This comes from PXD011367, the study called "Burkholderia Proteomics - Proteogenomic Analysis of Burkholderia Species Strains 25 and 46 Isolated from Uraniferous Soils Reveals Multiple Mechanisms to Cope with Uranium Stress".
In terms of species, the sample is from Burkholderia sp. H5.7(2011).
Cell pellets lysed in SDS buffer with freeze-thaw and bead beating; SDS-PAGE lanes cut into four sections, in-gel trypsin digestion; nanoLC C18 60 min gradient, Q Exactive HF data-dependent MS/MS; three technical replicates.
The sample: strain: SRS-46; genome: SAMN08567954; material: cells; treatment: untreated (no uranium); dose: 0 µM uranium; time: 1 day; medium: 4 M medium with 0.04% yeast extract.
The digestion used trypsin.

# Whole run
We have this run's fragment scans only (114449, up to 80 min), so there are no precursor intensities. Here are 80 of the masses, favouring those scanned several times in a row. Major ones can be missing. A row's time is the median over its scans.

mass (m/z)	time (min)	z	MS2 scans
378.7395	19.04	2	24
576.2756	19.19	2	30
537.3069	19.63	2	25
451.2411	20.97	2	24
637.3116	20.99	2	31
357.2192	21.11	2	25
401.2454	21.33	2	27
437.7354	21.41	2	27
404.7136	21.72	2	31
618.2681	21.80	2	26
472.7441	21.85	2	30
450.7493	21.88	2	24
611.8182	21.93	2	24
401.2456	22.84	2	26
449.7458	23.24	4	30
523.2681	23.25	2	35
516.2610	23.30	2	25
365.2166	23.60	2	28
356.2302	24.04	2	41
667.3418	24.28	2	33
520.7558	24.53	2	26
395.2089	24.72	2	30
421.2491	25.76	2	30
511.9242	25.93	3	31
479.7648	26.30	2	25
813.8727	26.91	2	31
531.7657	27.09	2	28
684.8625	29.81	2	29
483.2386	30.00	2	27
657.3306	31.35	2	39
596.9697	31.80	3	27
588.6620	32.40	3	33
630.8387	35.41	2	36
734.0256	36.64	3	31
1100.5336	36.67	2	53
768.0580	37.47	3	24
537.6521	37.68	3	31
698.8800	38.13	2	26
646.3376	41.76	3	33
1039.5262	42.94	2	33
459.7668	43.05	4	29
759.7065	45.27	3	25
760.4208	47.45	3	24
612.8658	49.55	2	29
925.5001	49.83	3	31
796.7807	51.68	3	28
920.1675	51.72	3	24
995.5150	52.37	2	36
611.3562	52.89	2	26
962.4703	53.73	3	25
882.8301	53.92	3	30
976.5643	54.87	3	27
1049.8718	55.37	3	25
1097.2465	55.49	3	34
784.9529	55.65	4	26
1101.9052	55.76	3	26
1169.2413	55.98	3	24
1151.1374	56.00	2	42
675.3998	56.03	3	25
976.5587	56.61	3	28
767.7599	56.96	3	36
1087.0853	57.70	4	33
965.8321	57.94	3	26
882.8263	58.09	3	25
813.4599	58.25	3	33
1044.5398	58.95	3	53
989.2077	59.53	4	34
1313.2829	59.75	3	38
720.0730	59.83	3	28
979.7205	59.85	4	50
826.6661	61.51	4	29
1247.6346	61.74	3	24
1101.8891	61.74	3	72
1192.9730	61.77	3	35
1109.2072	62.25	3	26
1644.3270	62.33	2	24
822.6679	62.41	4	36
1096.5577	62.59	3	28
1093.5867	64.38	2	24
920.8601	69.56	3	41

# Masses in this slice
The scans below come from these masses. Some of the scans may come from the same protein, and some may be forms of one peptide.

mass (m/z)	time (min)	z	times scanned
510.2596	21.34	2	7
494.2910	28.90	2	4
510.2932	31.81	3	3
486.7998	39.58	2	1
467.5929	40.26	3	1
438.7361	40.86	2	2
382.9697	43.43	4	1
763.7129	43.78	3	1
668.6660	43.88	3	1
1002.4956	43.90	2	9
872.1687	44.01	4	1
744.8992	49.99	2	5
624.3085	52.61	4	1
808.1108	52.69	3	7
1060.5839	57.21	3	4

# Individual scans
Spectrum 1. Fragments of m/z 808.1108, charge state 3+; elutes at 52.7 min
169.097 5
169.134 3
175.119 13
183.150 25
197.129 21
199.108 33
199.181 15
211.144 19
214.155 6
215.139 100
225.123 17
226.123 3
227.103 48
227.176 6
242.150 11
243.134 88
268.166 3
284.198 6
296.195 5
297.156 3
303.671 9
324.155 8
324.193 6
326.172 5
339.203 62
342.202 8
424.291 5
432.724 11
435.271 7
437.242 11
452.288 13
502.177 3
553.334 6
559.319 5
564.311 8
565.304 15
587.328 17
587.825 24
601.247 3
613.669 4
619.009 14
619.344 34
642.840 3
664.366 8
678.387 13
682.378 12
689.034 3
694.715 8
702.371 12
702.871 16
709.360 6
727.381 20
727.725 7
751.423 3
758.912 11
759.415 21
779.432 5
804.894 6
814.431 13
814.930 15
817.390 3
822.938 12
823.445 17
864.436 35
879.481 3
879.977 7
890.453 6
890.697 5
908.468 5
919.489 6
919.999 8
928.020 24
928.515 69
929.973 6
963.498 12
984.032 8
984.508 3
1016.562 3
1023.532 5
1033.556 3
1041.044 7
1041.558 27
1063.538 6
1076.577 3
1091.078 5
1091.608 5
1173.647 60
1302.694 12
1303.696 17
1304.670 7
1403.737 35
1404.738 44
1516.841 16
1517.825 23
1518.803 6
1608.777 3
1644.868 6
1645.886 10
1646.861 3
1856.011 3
Peak annotations: nothing assigned
Candidate: no peptide assigned

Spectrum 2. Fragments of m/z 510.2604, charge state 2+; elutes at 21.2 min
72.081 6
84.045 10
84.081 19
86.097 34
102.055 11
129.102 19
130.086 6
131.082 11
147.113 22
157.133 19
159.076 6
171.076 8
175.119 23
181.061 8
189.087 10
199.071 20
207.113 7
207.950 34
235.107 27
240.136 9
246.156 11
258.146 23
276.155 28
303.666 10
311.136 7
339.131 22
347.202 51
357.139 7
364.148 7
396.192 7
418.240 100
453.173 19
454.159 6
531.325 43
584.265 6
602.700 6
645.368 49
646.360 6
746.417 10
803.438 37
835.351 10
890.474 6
Peak annotations: y1 +R = 175.119 | y2 +A = 246.156 | y3 +T = 347.202 | y4 +A = 418.240 | y5 +L = 531.325 | y6 +N = 645.368 | y7 +T = 746.417 | y8 +G = 803.438 | y9 +S = 890.474 | b2-18 = 199.071 | b4-18 = 357.139 | b6-18 = 584.265 | a1 = 102.055 | a2 = 189.087 | int GT-28 = 131.082 | int GT = 159.076 | imm E-18 = 84.045 | imm L/I = 86.097
Candidate: ESGTNLATAR, probability 99%
Protein: 2-oxoglutarate dehydrogenase E1 component (sucA, A0A103QVG9, Burkholderia ubonensis)

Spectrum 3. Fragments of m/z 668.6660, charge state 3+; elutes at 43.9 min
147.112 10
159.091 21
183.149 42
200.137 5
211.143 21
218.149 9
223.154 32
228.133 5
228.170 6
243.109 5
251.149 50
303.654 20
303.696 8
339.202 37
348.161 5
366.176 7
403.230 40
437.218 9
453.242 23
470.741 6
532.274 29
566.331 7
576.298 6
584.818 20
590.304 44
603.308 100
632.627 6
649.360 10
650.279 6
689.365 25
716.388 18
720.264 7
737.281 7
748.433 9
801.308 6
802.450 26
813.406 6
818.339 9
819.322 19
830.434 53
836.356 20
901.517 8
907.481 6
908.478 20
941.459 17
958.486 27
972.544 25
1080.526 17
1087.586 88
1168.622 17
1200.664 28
Peak annotations: y1 +K = 147.112 | y2 +A = 218.149 | y4 +GQ = 403.230 | y5 +E = 532.274 | y6 +A = 603.308 | y7 +I = 716.388 | y8 +N = 830.434 | y9 +Q = 958.486 | y11 +PL = 1168.622 | y11^2 = 584.818 | b6 = 737.281 | b7 +V = 836.356 | y2-18 = 200.137 | y8-17 = 813.406 | y9-17 = 941.459 | y9-18^2 = 470.741 | y11-17^2 = 576.298 | b6-17 = 720.264 | b7-18 = 818.339 | b7-17 = 819.322 | int PL-28 = 183.149 | int PL = 211.143 | int NI = 228.133 | int QN = 243.109 | int PLQ = 339.202 | int PLQN = 453.242 | int PLQNI = 566.331 | imm W = 159.091
Candidate: WNDGTYVPLQNIAEGQAK, probability 99%
Protein: a variant or close relative of 2-oxoglutarate dehydrogenase E1 component (sucA, A0A103QVG9, Burkholderia ubonensis)

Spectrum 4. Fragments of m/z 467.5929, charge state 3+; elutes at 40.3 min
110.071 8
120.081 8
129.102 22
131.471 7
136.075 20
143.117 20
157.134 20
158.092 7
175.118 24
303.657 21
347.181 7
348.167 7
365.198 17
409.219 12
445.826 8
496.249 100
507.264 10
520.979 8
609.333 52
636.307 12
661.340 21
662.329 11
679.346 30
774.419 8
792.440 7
Peak annotations: y1 +R = 175.118 | y3 +AY = 409.219 | y4 +S = 496.249 | y5 +I = 609.333 | b3 +QVH = 365.198 | b6 +VQS = 679.346 | b7 +L = 792.440 | y1-17 = 158.092 | b3-18 = 347.181 | b3-17 = 348.167 | b6-18 = 661.340 | b6-17 = 662.329 | b7-18 = 774.419 | imm H = 110.071 | imm Y = 136.075
Candidate: QVHVQSLISAYR, probability 99%
Protein: 2-oxoglutarate dehydrogenase E1 component (sucA, A0A103QVG9, Burkholderia ubonensis)

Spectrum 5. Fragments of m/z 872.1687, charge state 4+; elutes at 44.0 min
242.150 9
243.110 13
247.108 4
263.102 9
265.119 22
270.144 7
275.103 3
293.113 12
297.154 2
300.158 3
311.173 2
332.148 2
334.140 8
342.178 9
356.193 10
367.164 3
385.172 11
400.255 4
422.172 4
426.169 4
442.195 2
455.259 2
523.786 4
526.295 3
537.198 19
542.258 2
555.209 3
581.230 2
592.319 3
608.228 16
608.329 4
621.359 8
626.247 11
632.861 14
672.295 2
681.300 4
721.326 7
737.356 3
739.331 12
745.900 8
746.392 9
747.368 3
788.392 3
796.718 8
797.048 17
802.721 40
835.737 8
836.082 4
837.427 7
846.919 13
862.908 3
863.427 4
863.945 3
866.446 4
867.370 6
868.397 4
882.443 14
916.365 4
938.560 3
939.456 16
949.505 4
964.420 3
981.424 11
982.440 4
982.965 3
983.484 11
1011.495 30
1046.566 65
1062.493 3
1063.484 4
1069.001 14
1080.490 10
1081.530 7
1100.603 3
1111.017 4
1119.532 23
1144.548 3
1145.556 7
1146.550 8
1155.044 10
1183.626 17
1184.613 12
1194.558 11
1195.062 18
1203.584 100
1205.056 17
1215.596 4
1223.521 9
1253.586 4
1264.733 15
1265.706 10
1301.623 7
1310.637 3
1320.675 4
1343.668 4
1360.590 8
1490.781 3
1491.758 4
Peak annotations: y6 = 737.356 | y8 +IV = 949.505 | y9 +P = 1046.566 | y9^2 = 523.786 | b2 +EY = 293.113 | b4 +FD = 555.209 | b5 +A = 626.247 | b6 +L = 739.331 | b8 +QN = 981.424 | b9 +V = 1080.490 | y22-18^2 = 1144.548 | b2-18 = 275.103 | b3-18 = 422.172 | b4-18 = 537.198 | b5-18 = 608.228 | b6-18 = 721.326 | b9-18 = 1062.493 | b9-17 = 1063.484 | a2 = 265.119 | int PAT = 270.144 | int DAL = 300.158 | int NVP = 311.173 | int FDA = 334.140 | int QNV = 342.178 | int LQN = 356.193 | int PATD = 385.172 | int YFD = 426.169 | int PATDG = 442.195 | int LQNV = 455.259
Candidate: EYFDALQNVPATDGTSASDVAHFPIVESFAQR at M+3, probability 85%
Protein: 2-oxoglutarate dehydrogenase E1 component (sucA, A0A103QVG9, Burkholderia ubonensis)

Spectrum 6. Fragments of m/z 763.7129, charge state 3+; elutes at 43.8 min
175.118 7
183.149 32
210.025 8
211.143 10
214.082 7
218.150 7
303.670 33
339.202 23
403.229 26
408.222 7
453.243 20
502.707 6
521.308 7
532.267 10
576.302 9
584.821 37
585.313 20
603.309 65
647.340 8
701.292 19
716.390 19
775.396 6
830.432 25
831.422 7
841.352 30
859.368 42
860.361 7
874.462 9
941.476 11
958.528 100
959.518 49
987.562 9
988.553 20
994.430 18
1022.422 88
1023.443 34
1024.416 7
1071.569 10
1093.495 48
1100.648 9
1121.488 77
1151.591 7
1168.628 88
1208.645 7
Compared with scan 3, this peptide measures about 285.14 Da heavier. The peaks in common include that scan's y2, y4, y5, y6, y7, y8, y11 and y11^2. Shifted by that mass: that scan's b6 to 1022.422 (b8 here), b7 to 1121.488 (b9 here).
Peak annotations: y2 +AK = 218.150 | y4 +GQ = 403.229 | y5 +E = 532.267 | y6 +A = 603.309 | y7 +I = 716.390 | y8 +N = 830.432 | y10 +LQ = 1071.569 | y11 +P = 1168.628 | y11^2 = 584.821 | b5 = 701.292 | b7 +GT = 859.368 | b8 +Y = 1022.422 | b9 +V = 1121.488 | y9-17 = 941.476 | y11-17 = 1151.591 | y11-17^2 = 576.302 | b7-18 = 841.352 | b8-18^2 = 502.707 | a8 = 994.430 | a9 = 1093.495 | int PL-28 = 183.149 | int PL = 211.143 | int PLQ = 339.202 | int PLQN = 453.243
Candidate: ERWNDGTYVPLQNIAEGQAK, probability 99%
Protein: a variant or close relative of 2-oxoglutarate dehydrogenase E1 component (sucA, A0A103QVG9, Burkholderia ubonensis)

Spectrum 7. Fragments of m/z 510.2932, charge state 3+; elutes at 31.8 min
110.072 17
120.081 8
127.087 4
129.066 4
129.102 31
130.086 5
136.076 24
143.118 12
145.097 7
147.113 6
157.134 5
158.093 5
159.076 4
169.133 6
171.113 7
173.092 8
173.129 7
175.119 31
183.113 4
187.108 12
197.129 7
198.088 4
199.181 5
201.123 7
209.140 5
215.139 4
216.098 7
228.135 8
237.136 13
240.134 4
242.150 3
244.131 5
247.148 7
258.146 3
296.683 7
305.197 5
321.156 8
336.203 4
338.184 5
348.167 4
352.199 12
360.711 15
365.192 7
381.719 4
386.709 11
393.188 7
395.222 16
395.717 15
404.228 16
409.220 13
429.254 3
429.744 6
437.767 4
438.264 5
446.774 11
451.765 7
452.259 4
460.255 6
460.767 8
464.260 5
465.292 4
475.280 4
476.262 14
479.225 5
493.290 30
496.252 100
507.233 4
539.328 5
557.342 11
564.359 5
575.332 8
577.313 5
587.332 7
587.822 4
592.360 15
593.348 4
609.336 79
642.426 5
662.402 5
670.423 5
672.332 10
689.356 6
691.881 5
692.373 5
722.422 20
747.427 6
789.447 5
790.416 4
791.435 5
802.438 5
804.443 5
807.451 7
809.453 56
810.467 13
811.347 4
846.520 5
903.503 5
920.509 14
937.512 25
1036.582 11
Relative to scan 4, this peptide measures about 128.10 Da heavier. Recurring here: scan 4's y1, y3, y4 and y5. Moved by the same mass: that scan's b3 to 493.290 (b4 here), b6 to 807.451 (b7 here).
Peak annotations: y1 +R = 175.119 | y2 +Y = 338.184 | y3 +A = 409.220 | y4 +S = 496.252 | y5 +I = 609.336 | y6 +L = 722.422 | y7 +S = 809.453 | y8 +Q = 937.512 | y9 +V = 1036.582 | b4 = 493.290 | b4^2 = 247.148 | b5 +V = 592.360 | b5^2 = 296.683 | b6^2 +Q = 360.711 | b7 +S = 807.451 | b7^2 = 404.228 | b8^2 +L = 460.767 | y1-17 = 158.093 | y2-17 = 321.156 | y4-17 = 479.225 | y7-18 = 791.435 | y8-18^2 = 460.255 | y12-18^2 = 691.881 | y12-17^2 = 692.373 | b2-17 = 240.134 | b2-18^2 = 120.081 | b4-18 = 475.280 | b4-17 = 476.262 | b5-17 = 575.332 | b6-17^2 = 352.199 | b7-17 = 790.416 | b7-18^2 = 395.222 | b7-17^2 = 395.717 | b8-17 = 903.503 | b8-18^2 = 451.765 | b8-17^2 = 452.259 | a4 = 465.292 | a5 = 564.359 | int SA = 159.076 | int SL-28 = 173.129 | int SL-18 = 183.113 | int QS-18 = 198.088 | int SL = 201.123 | int VH-28 = 209.140 | int QS = 216.098 | int QV = 228.135 | int VH = 237.136 | int VHV = 336.203 | int QVH = 365.192 | int QVHV = 464.260 | imm H = 110.072 | imm Y = 136.076
Candidate: KQVHVQSLISAYR, probability 99%
Protein: 2-oxoglutarate dehydrogenase E1 component (sucA, A0A103QVG9, Burkholderia ubonensis)

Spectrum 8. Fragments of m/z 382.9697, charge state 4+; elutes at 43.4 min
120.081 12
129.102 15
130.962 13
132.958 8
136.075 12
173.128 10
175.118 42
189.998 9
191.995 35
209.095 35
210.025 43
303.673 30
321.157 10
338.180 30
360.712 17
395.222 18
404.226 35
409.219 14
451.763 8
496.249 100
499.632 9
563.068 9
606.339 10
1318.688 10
The same neutral mass as scan 7, in a different charge state, but 12 min later. Shared peaks include that scan's b6^2, b7^2, y1, y2, y3 and y4.
Peak annotations: y1 +R = 175.118 | y2 +Y = 338.180 | y3 +A = 409.219 | y4 +S = 496.249 | b6^2 = 360.712 | b7^2 +S = 404.226 | y2-17 = 321.157 | b2-18^2 = 120.081 | b7-18^2 = 395.222 | b8-18^2 = 451.763 | imm Y = 136.075
Candidate: KQVHVQSLISAYR, probability 99%
Protein: 2-oxoglutarate dehydrogenase E1 component (sucA, A0A103QVG9, Burkholderia ubonensis)

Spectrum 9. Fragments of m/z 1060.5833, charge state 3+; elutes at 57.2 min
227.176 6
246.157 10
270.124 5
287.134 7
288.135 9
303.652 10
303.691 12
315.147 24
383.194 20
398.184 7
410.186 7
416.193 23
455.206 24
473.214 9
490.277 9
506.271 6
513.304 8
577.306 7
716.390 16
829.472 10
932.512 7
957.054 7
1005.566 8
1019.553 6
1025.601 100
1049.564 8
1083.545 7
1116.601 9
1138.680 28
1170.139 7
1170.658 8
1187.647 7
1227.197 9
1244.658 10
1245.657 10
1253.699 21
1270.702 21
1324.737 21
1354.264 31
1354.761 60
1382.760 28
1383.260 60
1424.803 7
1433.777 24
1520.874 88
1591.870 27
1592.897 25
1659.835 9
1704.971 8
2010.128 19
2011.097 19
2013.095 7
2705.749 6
Peak annotations: y2 +AR = 246.157 | y6 = 716.390 | y7 +L = 829.472 | y9 +PV = 1025.601 | y9^2 = 513.304 | y10 +L = 1138.680 | y11 +D = 1253.699 | y12 +A = 1324.737 | y14 +PV = 1520.874 | y16 +LA = 1704.971 | y18^2 +HA = 957.054 | y19 +P = 2010.128 | y19^2 = 1005.566 | y22^2 +ELS = 1170.139 | y26^2 = 1354.264 | y27^2 +G = 1382.760 | b3 +GAW = 315.147 | b4 +T = 416.193 | b5 +G = 473.214 | b11 = 1083.545 | b17 = 1659.835 | y28-17^2 = 1424.803 | b4-18 = 398.184 | b5-18 = 455.206 | int WT-18 = 270.124 | int WT = 288.135 | int PVAD = 383.194 | int PHALA = 490.277 | y26^2+i = 1354.761 | y27^2+i = 1383.260
Candidate: GAWTGPASLELSPHALAPVADLPVLEIVEAR, probability 99%
Protein: a variant or close relative of Acetoacetate decarboxylase (adc, A0AA88YZ18, Burkholderia cepacia)

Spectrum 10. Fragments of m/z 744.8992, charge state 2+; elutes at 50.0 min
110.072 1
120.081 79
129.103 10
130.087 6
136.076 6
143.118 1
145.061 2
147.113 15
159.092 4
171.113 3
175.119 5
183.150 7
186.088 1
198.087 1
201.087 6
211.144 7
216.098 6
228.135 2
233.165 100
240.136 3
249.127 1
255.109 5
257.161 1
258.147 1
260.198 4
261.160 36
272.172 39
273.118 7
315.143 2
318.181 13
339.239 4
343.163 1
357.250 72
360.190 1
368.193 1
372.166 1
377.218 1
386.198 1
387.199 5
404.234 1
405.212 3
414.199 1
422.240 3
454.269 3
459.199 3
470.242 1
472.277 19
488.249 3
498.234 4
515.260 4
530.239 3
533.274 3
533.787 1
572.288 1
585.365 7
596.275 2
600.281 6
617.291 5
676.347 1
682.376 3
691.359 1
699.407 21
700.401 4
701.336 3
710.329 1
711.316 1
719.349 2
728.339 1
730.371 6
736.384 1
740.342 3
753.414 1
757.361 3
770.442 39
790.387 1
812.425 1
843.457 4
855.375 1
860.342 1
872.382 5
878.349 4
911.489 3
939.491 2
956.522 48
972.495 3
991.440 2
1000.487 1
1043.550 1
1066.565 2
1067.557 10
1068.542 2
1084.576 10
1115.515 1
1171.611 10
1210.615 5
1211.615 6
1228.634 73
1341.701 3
Peak annotations: y1 +K = 147.113 | y2 +L = 260.198 | y3 +P = 357.250 | y4 +D = 472.277 | y5 +L = 585.365 | y6 +N = 699.407 | y7 +A = 770.442 | y8 +W = 956.522 | y9 +Q = 1084.576 | y10 +S = 1171.611 | y11 +G = 1228.634 | b2 +FL = 261.160 | b3 +G = 318.181 | b4 +S = 405.212 | b5 +Q = 533.274 | b6 +W = 719.349 | b7 +A = 790.387 | y1-18 = 129.103 | y1-17 = 130.087 | y3-18 = 339.239 | y4-18 = 454.269 | y6-17 = 682.376 | y7-17 = 753.414 | y8-17 = 939.491 | y9-18 = 1066.565 | y9-17 = 1067.557 | y9-18^2 = 533.787 | y11-18 = 1210.615 | y11-17 = 1211.615 | b4-18 = 387.199 | b5-18 = 515.260 | b6-18 = 701.336 | b9-17 = 1000.487 | b10-17 = 1115.515 | a2 = 233.165 | a4 = 377.218 | a6 = 691.359 | prec-17^2 = 736.384 | int LG-28 = 143.118 | int GS = 145.061 | int LG = 171.113 | int PL-28 = 183.150 | int AN = 186.088 | int SQ-18 = 198.087 | int PL = 211.144 | int SQ = 216.098 | int NL = 228.135 | int LGS-18 = 240.136 | int GSQ-18 = 255.109 | int LGS = 258.147 | int GSQ = 273.118 | int QW = 315.143 | int NLD = 343.163 | int WAN = 372.166 | int ANLD = 414.199 | int GSQW = 459.199 | imm F = 120.081 | imm W = 159.092
Candidate: FLGSQWANLDPLK, probability 99%
Protein: 2-oxoglutarate dehydrogenase E1 component (sucA, A0A103QVG9, Burkholderia ubonensis)

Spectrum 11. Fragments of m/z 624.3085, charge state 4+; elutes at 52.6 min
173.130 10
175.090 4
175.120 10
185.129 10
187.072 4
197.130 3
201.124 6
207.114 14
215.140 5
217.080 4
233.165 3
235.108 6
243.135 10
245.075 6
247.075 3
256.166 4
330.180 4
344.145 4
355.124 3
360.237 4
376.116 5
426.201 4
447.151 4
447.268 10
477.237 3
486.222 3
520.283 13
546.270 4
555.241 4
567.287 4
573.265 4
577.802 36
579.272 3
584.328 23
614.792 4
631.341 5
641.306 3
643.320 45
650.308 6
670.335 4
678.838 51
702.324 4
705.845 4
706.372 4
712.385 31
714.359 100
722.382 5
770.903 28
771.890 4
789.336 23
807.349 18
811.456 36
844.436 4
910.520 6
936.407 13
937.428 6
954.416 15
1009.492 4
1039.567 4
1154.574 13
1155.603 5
Peak annotations: y1 +R = 175.120 | y3 +GK = 360.237 | y5 +H(ox)A = 584.328 | y6 +Q = 712.385 | y7 +V = 811.456 | y8 +V = 910.520 | y9 +E = 1039.567 | y9^2 = 520.283 | y10^2 +D = 577.802 | y11^2 +M = 643.320 | y12^2 +A = 678.838 | y13^2 +A = 714.359 | y14^2 +I = 770.903 | y15^2 +F = 844.436 | y19^2 = 1009.492 | b2 +FS = 235.108 | b4 +LE = 477.237 | b8 = 807.349 | b9 +F = 954.416 | y12-17^2 = 670.335 | y13-17^2 = 705.845 | b3-18 = 330.180 | b6-18 = 573.265 | b8-18 = 789.336 | b9-18 = 936.407 | a2 = 207.114 | int SL-28 = 173.130 | int IA = 185.129 | int EG = 187.072 | int SL = 201.124 | int LE-28 = 215.140 | int ES = 217.080 | int LE = 243.135 | int DE = 245.075 | int MD = 247.075 | int IAA = 256.166 | int DEV = 344.145 | int MDE = 376.116
Candidate: FSLEGGESFIAAMDEVVQH(ox)AGKR, probability 50%
Protein: a variant or close relative of 2-oxoglutarate dehydrogenase E1 component (sucA, A0A103QVG9, Burkholderia ubonensis), if the peptide is right

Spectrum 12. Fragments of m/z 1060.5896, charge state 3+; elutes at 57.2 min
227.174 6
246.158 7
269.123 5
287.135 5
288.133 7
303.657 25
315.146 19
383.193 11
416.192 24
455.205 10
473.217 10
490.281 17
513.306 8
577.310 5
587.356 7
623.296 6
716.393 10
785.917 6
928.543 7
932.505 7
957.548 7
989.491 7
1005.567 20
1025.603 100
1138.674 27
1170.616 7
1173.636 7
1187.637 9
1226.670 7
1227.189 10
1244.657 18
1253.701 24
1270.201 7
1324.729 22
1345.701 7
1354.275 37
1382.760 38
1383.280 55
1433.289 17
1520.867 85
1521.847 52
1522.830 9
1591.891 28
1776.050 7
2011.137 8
The same precursor as scan 9 and at about the same time. Shared peaks include that scan's y9^2, y10, y11, y12, y14, y19^2, y26^2 and y27^2.
Peak annotations: y2 +AR = 246.158 | y5 +IVE = 587.356 | y6 +E = 716.393 | y8 +VL = 928.543 | y9 +P = 1025.603 | y9^2 = 513.306 | y10 +L = 1138.674 | y11 +D = 1253.701 | y12 +A = 1324.729 | y14 +PV = 1520.867 | y15 +A = 1591.891 | y17 +AL = 1776.050 | y19^2 +PH = 1005.567 | y23^2 = 1226.670 | y24^2 +S = 1270.201 | y26^2 +PA = 1354.275 | y27^2 +G = 1382.760 | y28^2 +T = 1433.289 | b3 +GAW = 315.146 | b4 +T = 416.192 | b5 +G = 473.217 | b5-18 = 455.205 | b7-18 = 623.296 | b16-18^2 = 785.917 | int WT = 288.133 | int PVAD = 383.193
Candidate: GAWTGPASLELSPHALAPVADLPVLEIVEAR, probability 90%
Protein: a variant or close relative of Acetoacetate decarboxylase (adc, A0AA88YZ18, Burkholderia cepacia)

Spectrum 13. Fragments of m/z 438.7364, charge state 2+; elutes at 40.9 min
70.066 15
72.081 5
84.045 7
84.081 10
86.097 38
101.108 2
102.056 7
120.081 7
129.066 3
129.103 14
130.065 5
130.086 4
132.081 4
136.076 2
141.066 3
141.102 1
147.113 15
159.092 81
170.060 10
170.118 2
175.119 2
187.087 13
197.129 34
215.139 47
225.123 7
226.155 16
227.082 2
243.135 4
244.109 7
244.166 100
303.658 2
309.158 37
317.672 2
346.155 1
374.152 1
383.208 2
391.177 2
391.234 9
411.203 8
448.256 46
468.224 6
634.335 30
Peak annotations: y1 +K = 147.113 | y2 +P = 244.166 | y3 +F = 391.234 | y4 +G = 448.256 | y5 +W = 634.335 | y5^2 = 317.672 | b2 +EL = 243.135 | y1-18 = 129.103 | y1-17 = 130.086 | y2-18 = 226.155 | y5-17^2 = 309.158 | b2-18 = 225.123 | b3-18 = 411.203 | b4-18 = 468.224 | a1 = 102.056 | a2 = 215.139 | int WG = 244.109 | int WGF = 391.177 | imm P = 70.066 | imm E-18 = 84.045 | imm K-17 = 84.081 | imm L/I = 86.097 | imm K = 101.108 | imm F = 120.081 | imm W = 159.092
Candidate: ELWGFPK, probability 90% or EIWGFPK, probability 10%
Mass alone cannot separate the I and L versions.
Protein: Acetoacetate decarboxylase (adc, A0AA88YZ18, Burkholderia cepacia)

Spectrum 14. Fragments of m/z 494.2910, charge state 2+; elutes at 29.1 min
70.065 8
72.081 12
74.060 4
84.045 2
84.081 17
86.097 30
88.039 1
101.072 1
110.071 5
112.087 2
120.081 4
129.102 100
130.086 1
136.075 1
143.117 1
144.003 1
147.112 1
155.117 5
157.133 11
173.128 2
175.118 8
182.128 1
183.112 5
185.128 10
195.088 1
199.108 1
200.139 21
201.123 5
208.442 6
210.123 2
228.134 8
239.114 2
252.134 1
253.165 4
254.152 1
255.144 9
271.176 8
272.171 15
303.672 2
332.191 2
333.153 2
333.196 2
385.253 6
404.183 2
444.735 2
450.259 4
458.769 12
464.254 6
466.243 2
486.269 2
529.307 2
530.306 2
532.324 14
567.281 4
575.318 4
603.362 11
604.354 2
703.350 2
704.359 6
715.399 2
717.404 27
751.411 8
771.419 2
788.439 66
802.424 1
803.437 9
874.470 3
Peak annotations: y1 +R = 175.118 | y2 +P = 272.171 | y3 +I = 385.253 | y4 +F = 532.324 | y5 +A = 603.362 | y6 +N = 717.404 | y7 +A = 788.439 | y8^2 +K = 458.769 | b2 +AK = 200.139 | b3 +A = 271.176 | y2-17 = 255.144 | y7-17 = 771.419 | y8-17^2 = 450.259 | b2-18 = 182.128 | b2-17 = 183.112 | b3-18 = 253.165 | b3-17 = 254.152 | int NAF = 333.153 | imm P = 70.065 | imm K-17 = 84.081 | imm L/I = 86.097 | imm R-17 = 112.087 | imm F = 120.081
Candidate: AKANAFIPR, probability 99%
Protein: 2-oxoglutarate dehydrogenase E1 component (sucA, A0A103QVG9, Burkholderia ubonensis)

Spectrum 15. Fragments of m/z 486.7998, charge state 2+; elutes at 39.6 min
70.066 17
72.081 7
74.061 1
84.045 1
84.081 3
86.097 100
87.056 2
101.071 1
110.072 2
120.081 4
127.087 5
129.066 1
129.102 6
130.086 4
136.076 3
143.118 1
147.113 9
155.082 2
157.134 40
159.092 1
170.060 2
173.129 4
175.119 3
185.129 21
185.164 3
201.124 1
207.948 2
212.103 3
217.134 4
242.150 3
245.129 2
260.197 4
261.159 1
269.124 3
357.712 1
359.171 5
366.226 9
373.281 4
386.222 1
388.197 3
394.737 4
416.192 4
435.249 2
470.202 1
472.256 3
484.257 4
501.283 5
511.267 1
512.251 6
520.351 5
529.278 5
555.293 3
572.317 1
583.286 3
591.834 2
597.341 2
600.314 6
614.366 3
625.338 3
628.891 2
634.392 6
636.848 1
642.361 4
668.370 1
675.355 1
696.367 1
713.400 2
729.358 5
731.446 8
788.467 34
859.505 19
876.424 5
Peak annotations: y1 +K = 147.113 | y2 +L = 260.197 | y3 +L = 373.281 | y4 +F = 520.351 | y5 +N = 634.392 | y6 +P = 731.446 | y6^2 = 366.226 | y7 +G = 788.467 | y7^2 = 394.737 | y8 +A = 859.505 | b2 +LA = 185.129 | b3 +G = 242.150 | b6 +PNF = 600.314 | b7 +L = 713.400 | y1-18 = 129.102 | y1-17 = 130.086 | y6-17^2 = 357.712 | y7-17^2 = 386.222 | b6-17 = 583.286 | b7-17 = 696.367 | a2 = 157.134 | a6 = 572.317 | int AG-28 = 101.071 | int GP-28 = 127.087 | int AG = 129.066 | int GP = 155.082 | int PN = 212.103 | int FL = 261.159 | int GPN = 269.124 | int PNF = 359.171 | int GPNF = 416.192 | int PNFL = 472.256 | imm P = 70.066 | imm K-17 = 84.081 | imm L/I = 86.097 | imm N = 87.056 | imm F = 120.081
Candidate: LAGPNFLLK, probability 99%
Protein: Acetoacetate decarboxylase (adc, A0AA88YZ18, Burkholderia cepacia)

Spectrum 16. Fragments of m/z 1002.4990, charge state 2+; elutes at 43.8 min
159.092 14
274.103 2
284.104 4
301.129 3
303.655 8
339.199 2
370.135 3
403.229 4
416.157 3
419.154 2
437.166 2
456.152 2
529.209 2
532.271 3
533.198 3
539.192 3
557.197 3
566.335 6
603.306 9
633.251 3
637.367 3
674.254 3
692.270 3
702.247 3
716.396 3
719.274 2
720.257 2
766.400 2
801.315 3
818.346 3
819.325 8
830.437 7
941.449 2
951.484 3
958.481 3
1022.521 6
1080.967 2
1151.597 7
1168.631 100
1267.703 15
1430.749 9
Same neutral mass as scan 3, at another charge and at about the same time. Shared peaks include scan 3's y4, y5, y6, y7, y8, y9 and y11.
Peak annotations: y4 = 403.229 | y5 +E = 532.271 | y6 +A = 603.306 | y7 +I = 716.396 | y8 +N = 830.437 | y9 +Q = 958.481 | y11 +PL = 1168.631 | y12 +V = 1267.703 | y13 +Y = 1430.749 | y14^2 +T = 766.400 | b2 +WN = 301.129 | b3 +D = 416.157 | y11-17 = 1151.597 | b2-17 = 284.104 | b4-17 = 456.152 | b5-17 = 557.197 | b6-18 = 719.274 | b6-17 = 720.257 | b7-18 = 818.346 | b7-17 = 819.325 | int DGT = 274.103 | int PLQ = 339.199 | int DGTY = 437.166 | int PLQNIA = 637.367 | imm W = 159.092
Candidate: WNDGTYVPLQNIAEGQAK, probability 99%
Protein: a variant or close relative of 2-oxoglutarate dehydrogenase E1 component (sucA, A0A103QVG9, Burkholderia ubonensis)

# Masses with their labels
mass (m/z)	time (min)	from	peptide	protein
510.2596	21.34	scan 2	ESGTNLATAR	sucA
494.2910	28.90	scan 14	AKANAFIPR	sucA
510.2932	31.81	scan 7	KQVHVQSLISAYR	sucA
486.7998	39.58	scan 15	LAGPNFLLK	adc
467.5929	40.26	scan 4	QVHVQSLISAYR	sucA
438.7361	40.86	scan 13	ELWGFPK	adc
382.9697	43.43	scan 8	KQVHVQSLISAYR	sucA
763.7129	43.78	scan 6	ERWNDGTYVPLQNIAEGQAK	a variant or close relative of sucA
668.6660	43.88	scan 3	WNDGTYVPLQNIAEGQAK	a variant or close relative of sucA
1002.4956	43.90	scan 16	WNDGTYVPLQNIAEGQAK	a variant or close relative of sucA
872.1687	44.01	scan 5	EYFDALQNVPATDGTSASDVAHFPIVESFAQR at M+3	sucA
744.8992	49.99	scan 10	FLGSQWANLDPLK	sucA
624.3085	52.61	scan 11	FSLEGGESFIAAMDEVVQH(ox)AGKR (only a guess)	a variant or close relative of sucA, if the peptide is right
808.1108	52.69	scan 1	unknown	-
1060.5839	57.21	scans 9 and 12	GAWTGPASLELSPHALAPVADLPVLEIVEAR	a variant or close relative of adc

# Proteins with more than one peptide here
- Scans 2, 3, 4, 5, 6, 7, 8, 10, 14 and 16: 8 peptides of 2-oxoglutarate dehydrogenase E1 component (sucA, A0A103QVG9, Burkholderia ubonensis) or of its close relatives. Scan 11 may belong here too.
- Scans 9, 12, 13 and 15: 3 peptides of Acetoacetate decarboxylase (adc, A0AA88YZ18, Burkholderia cepacia) or of its close relatives.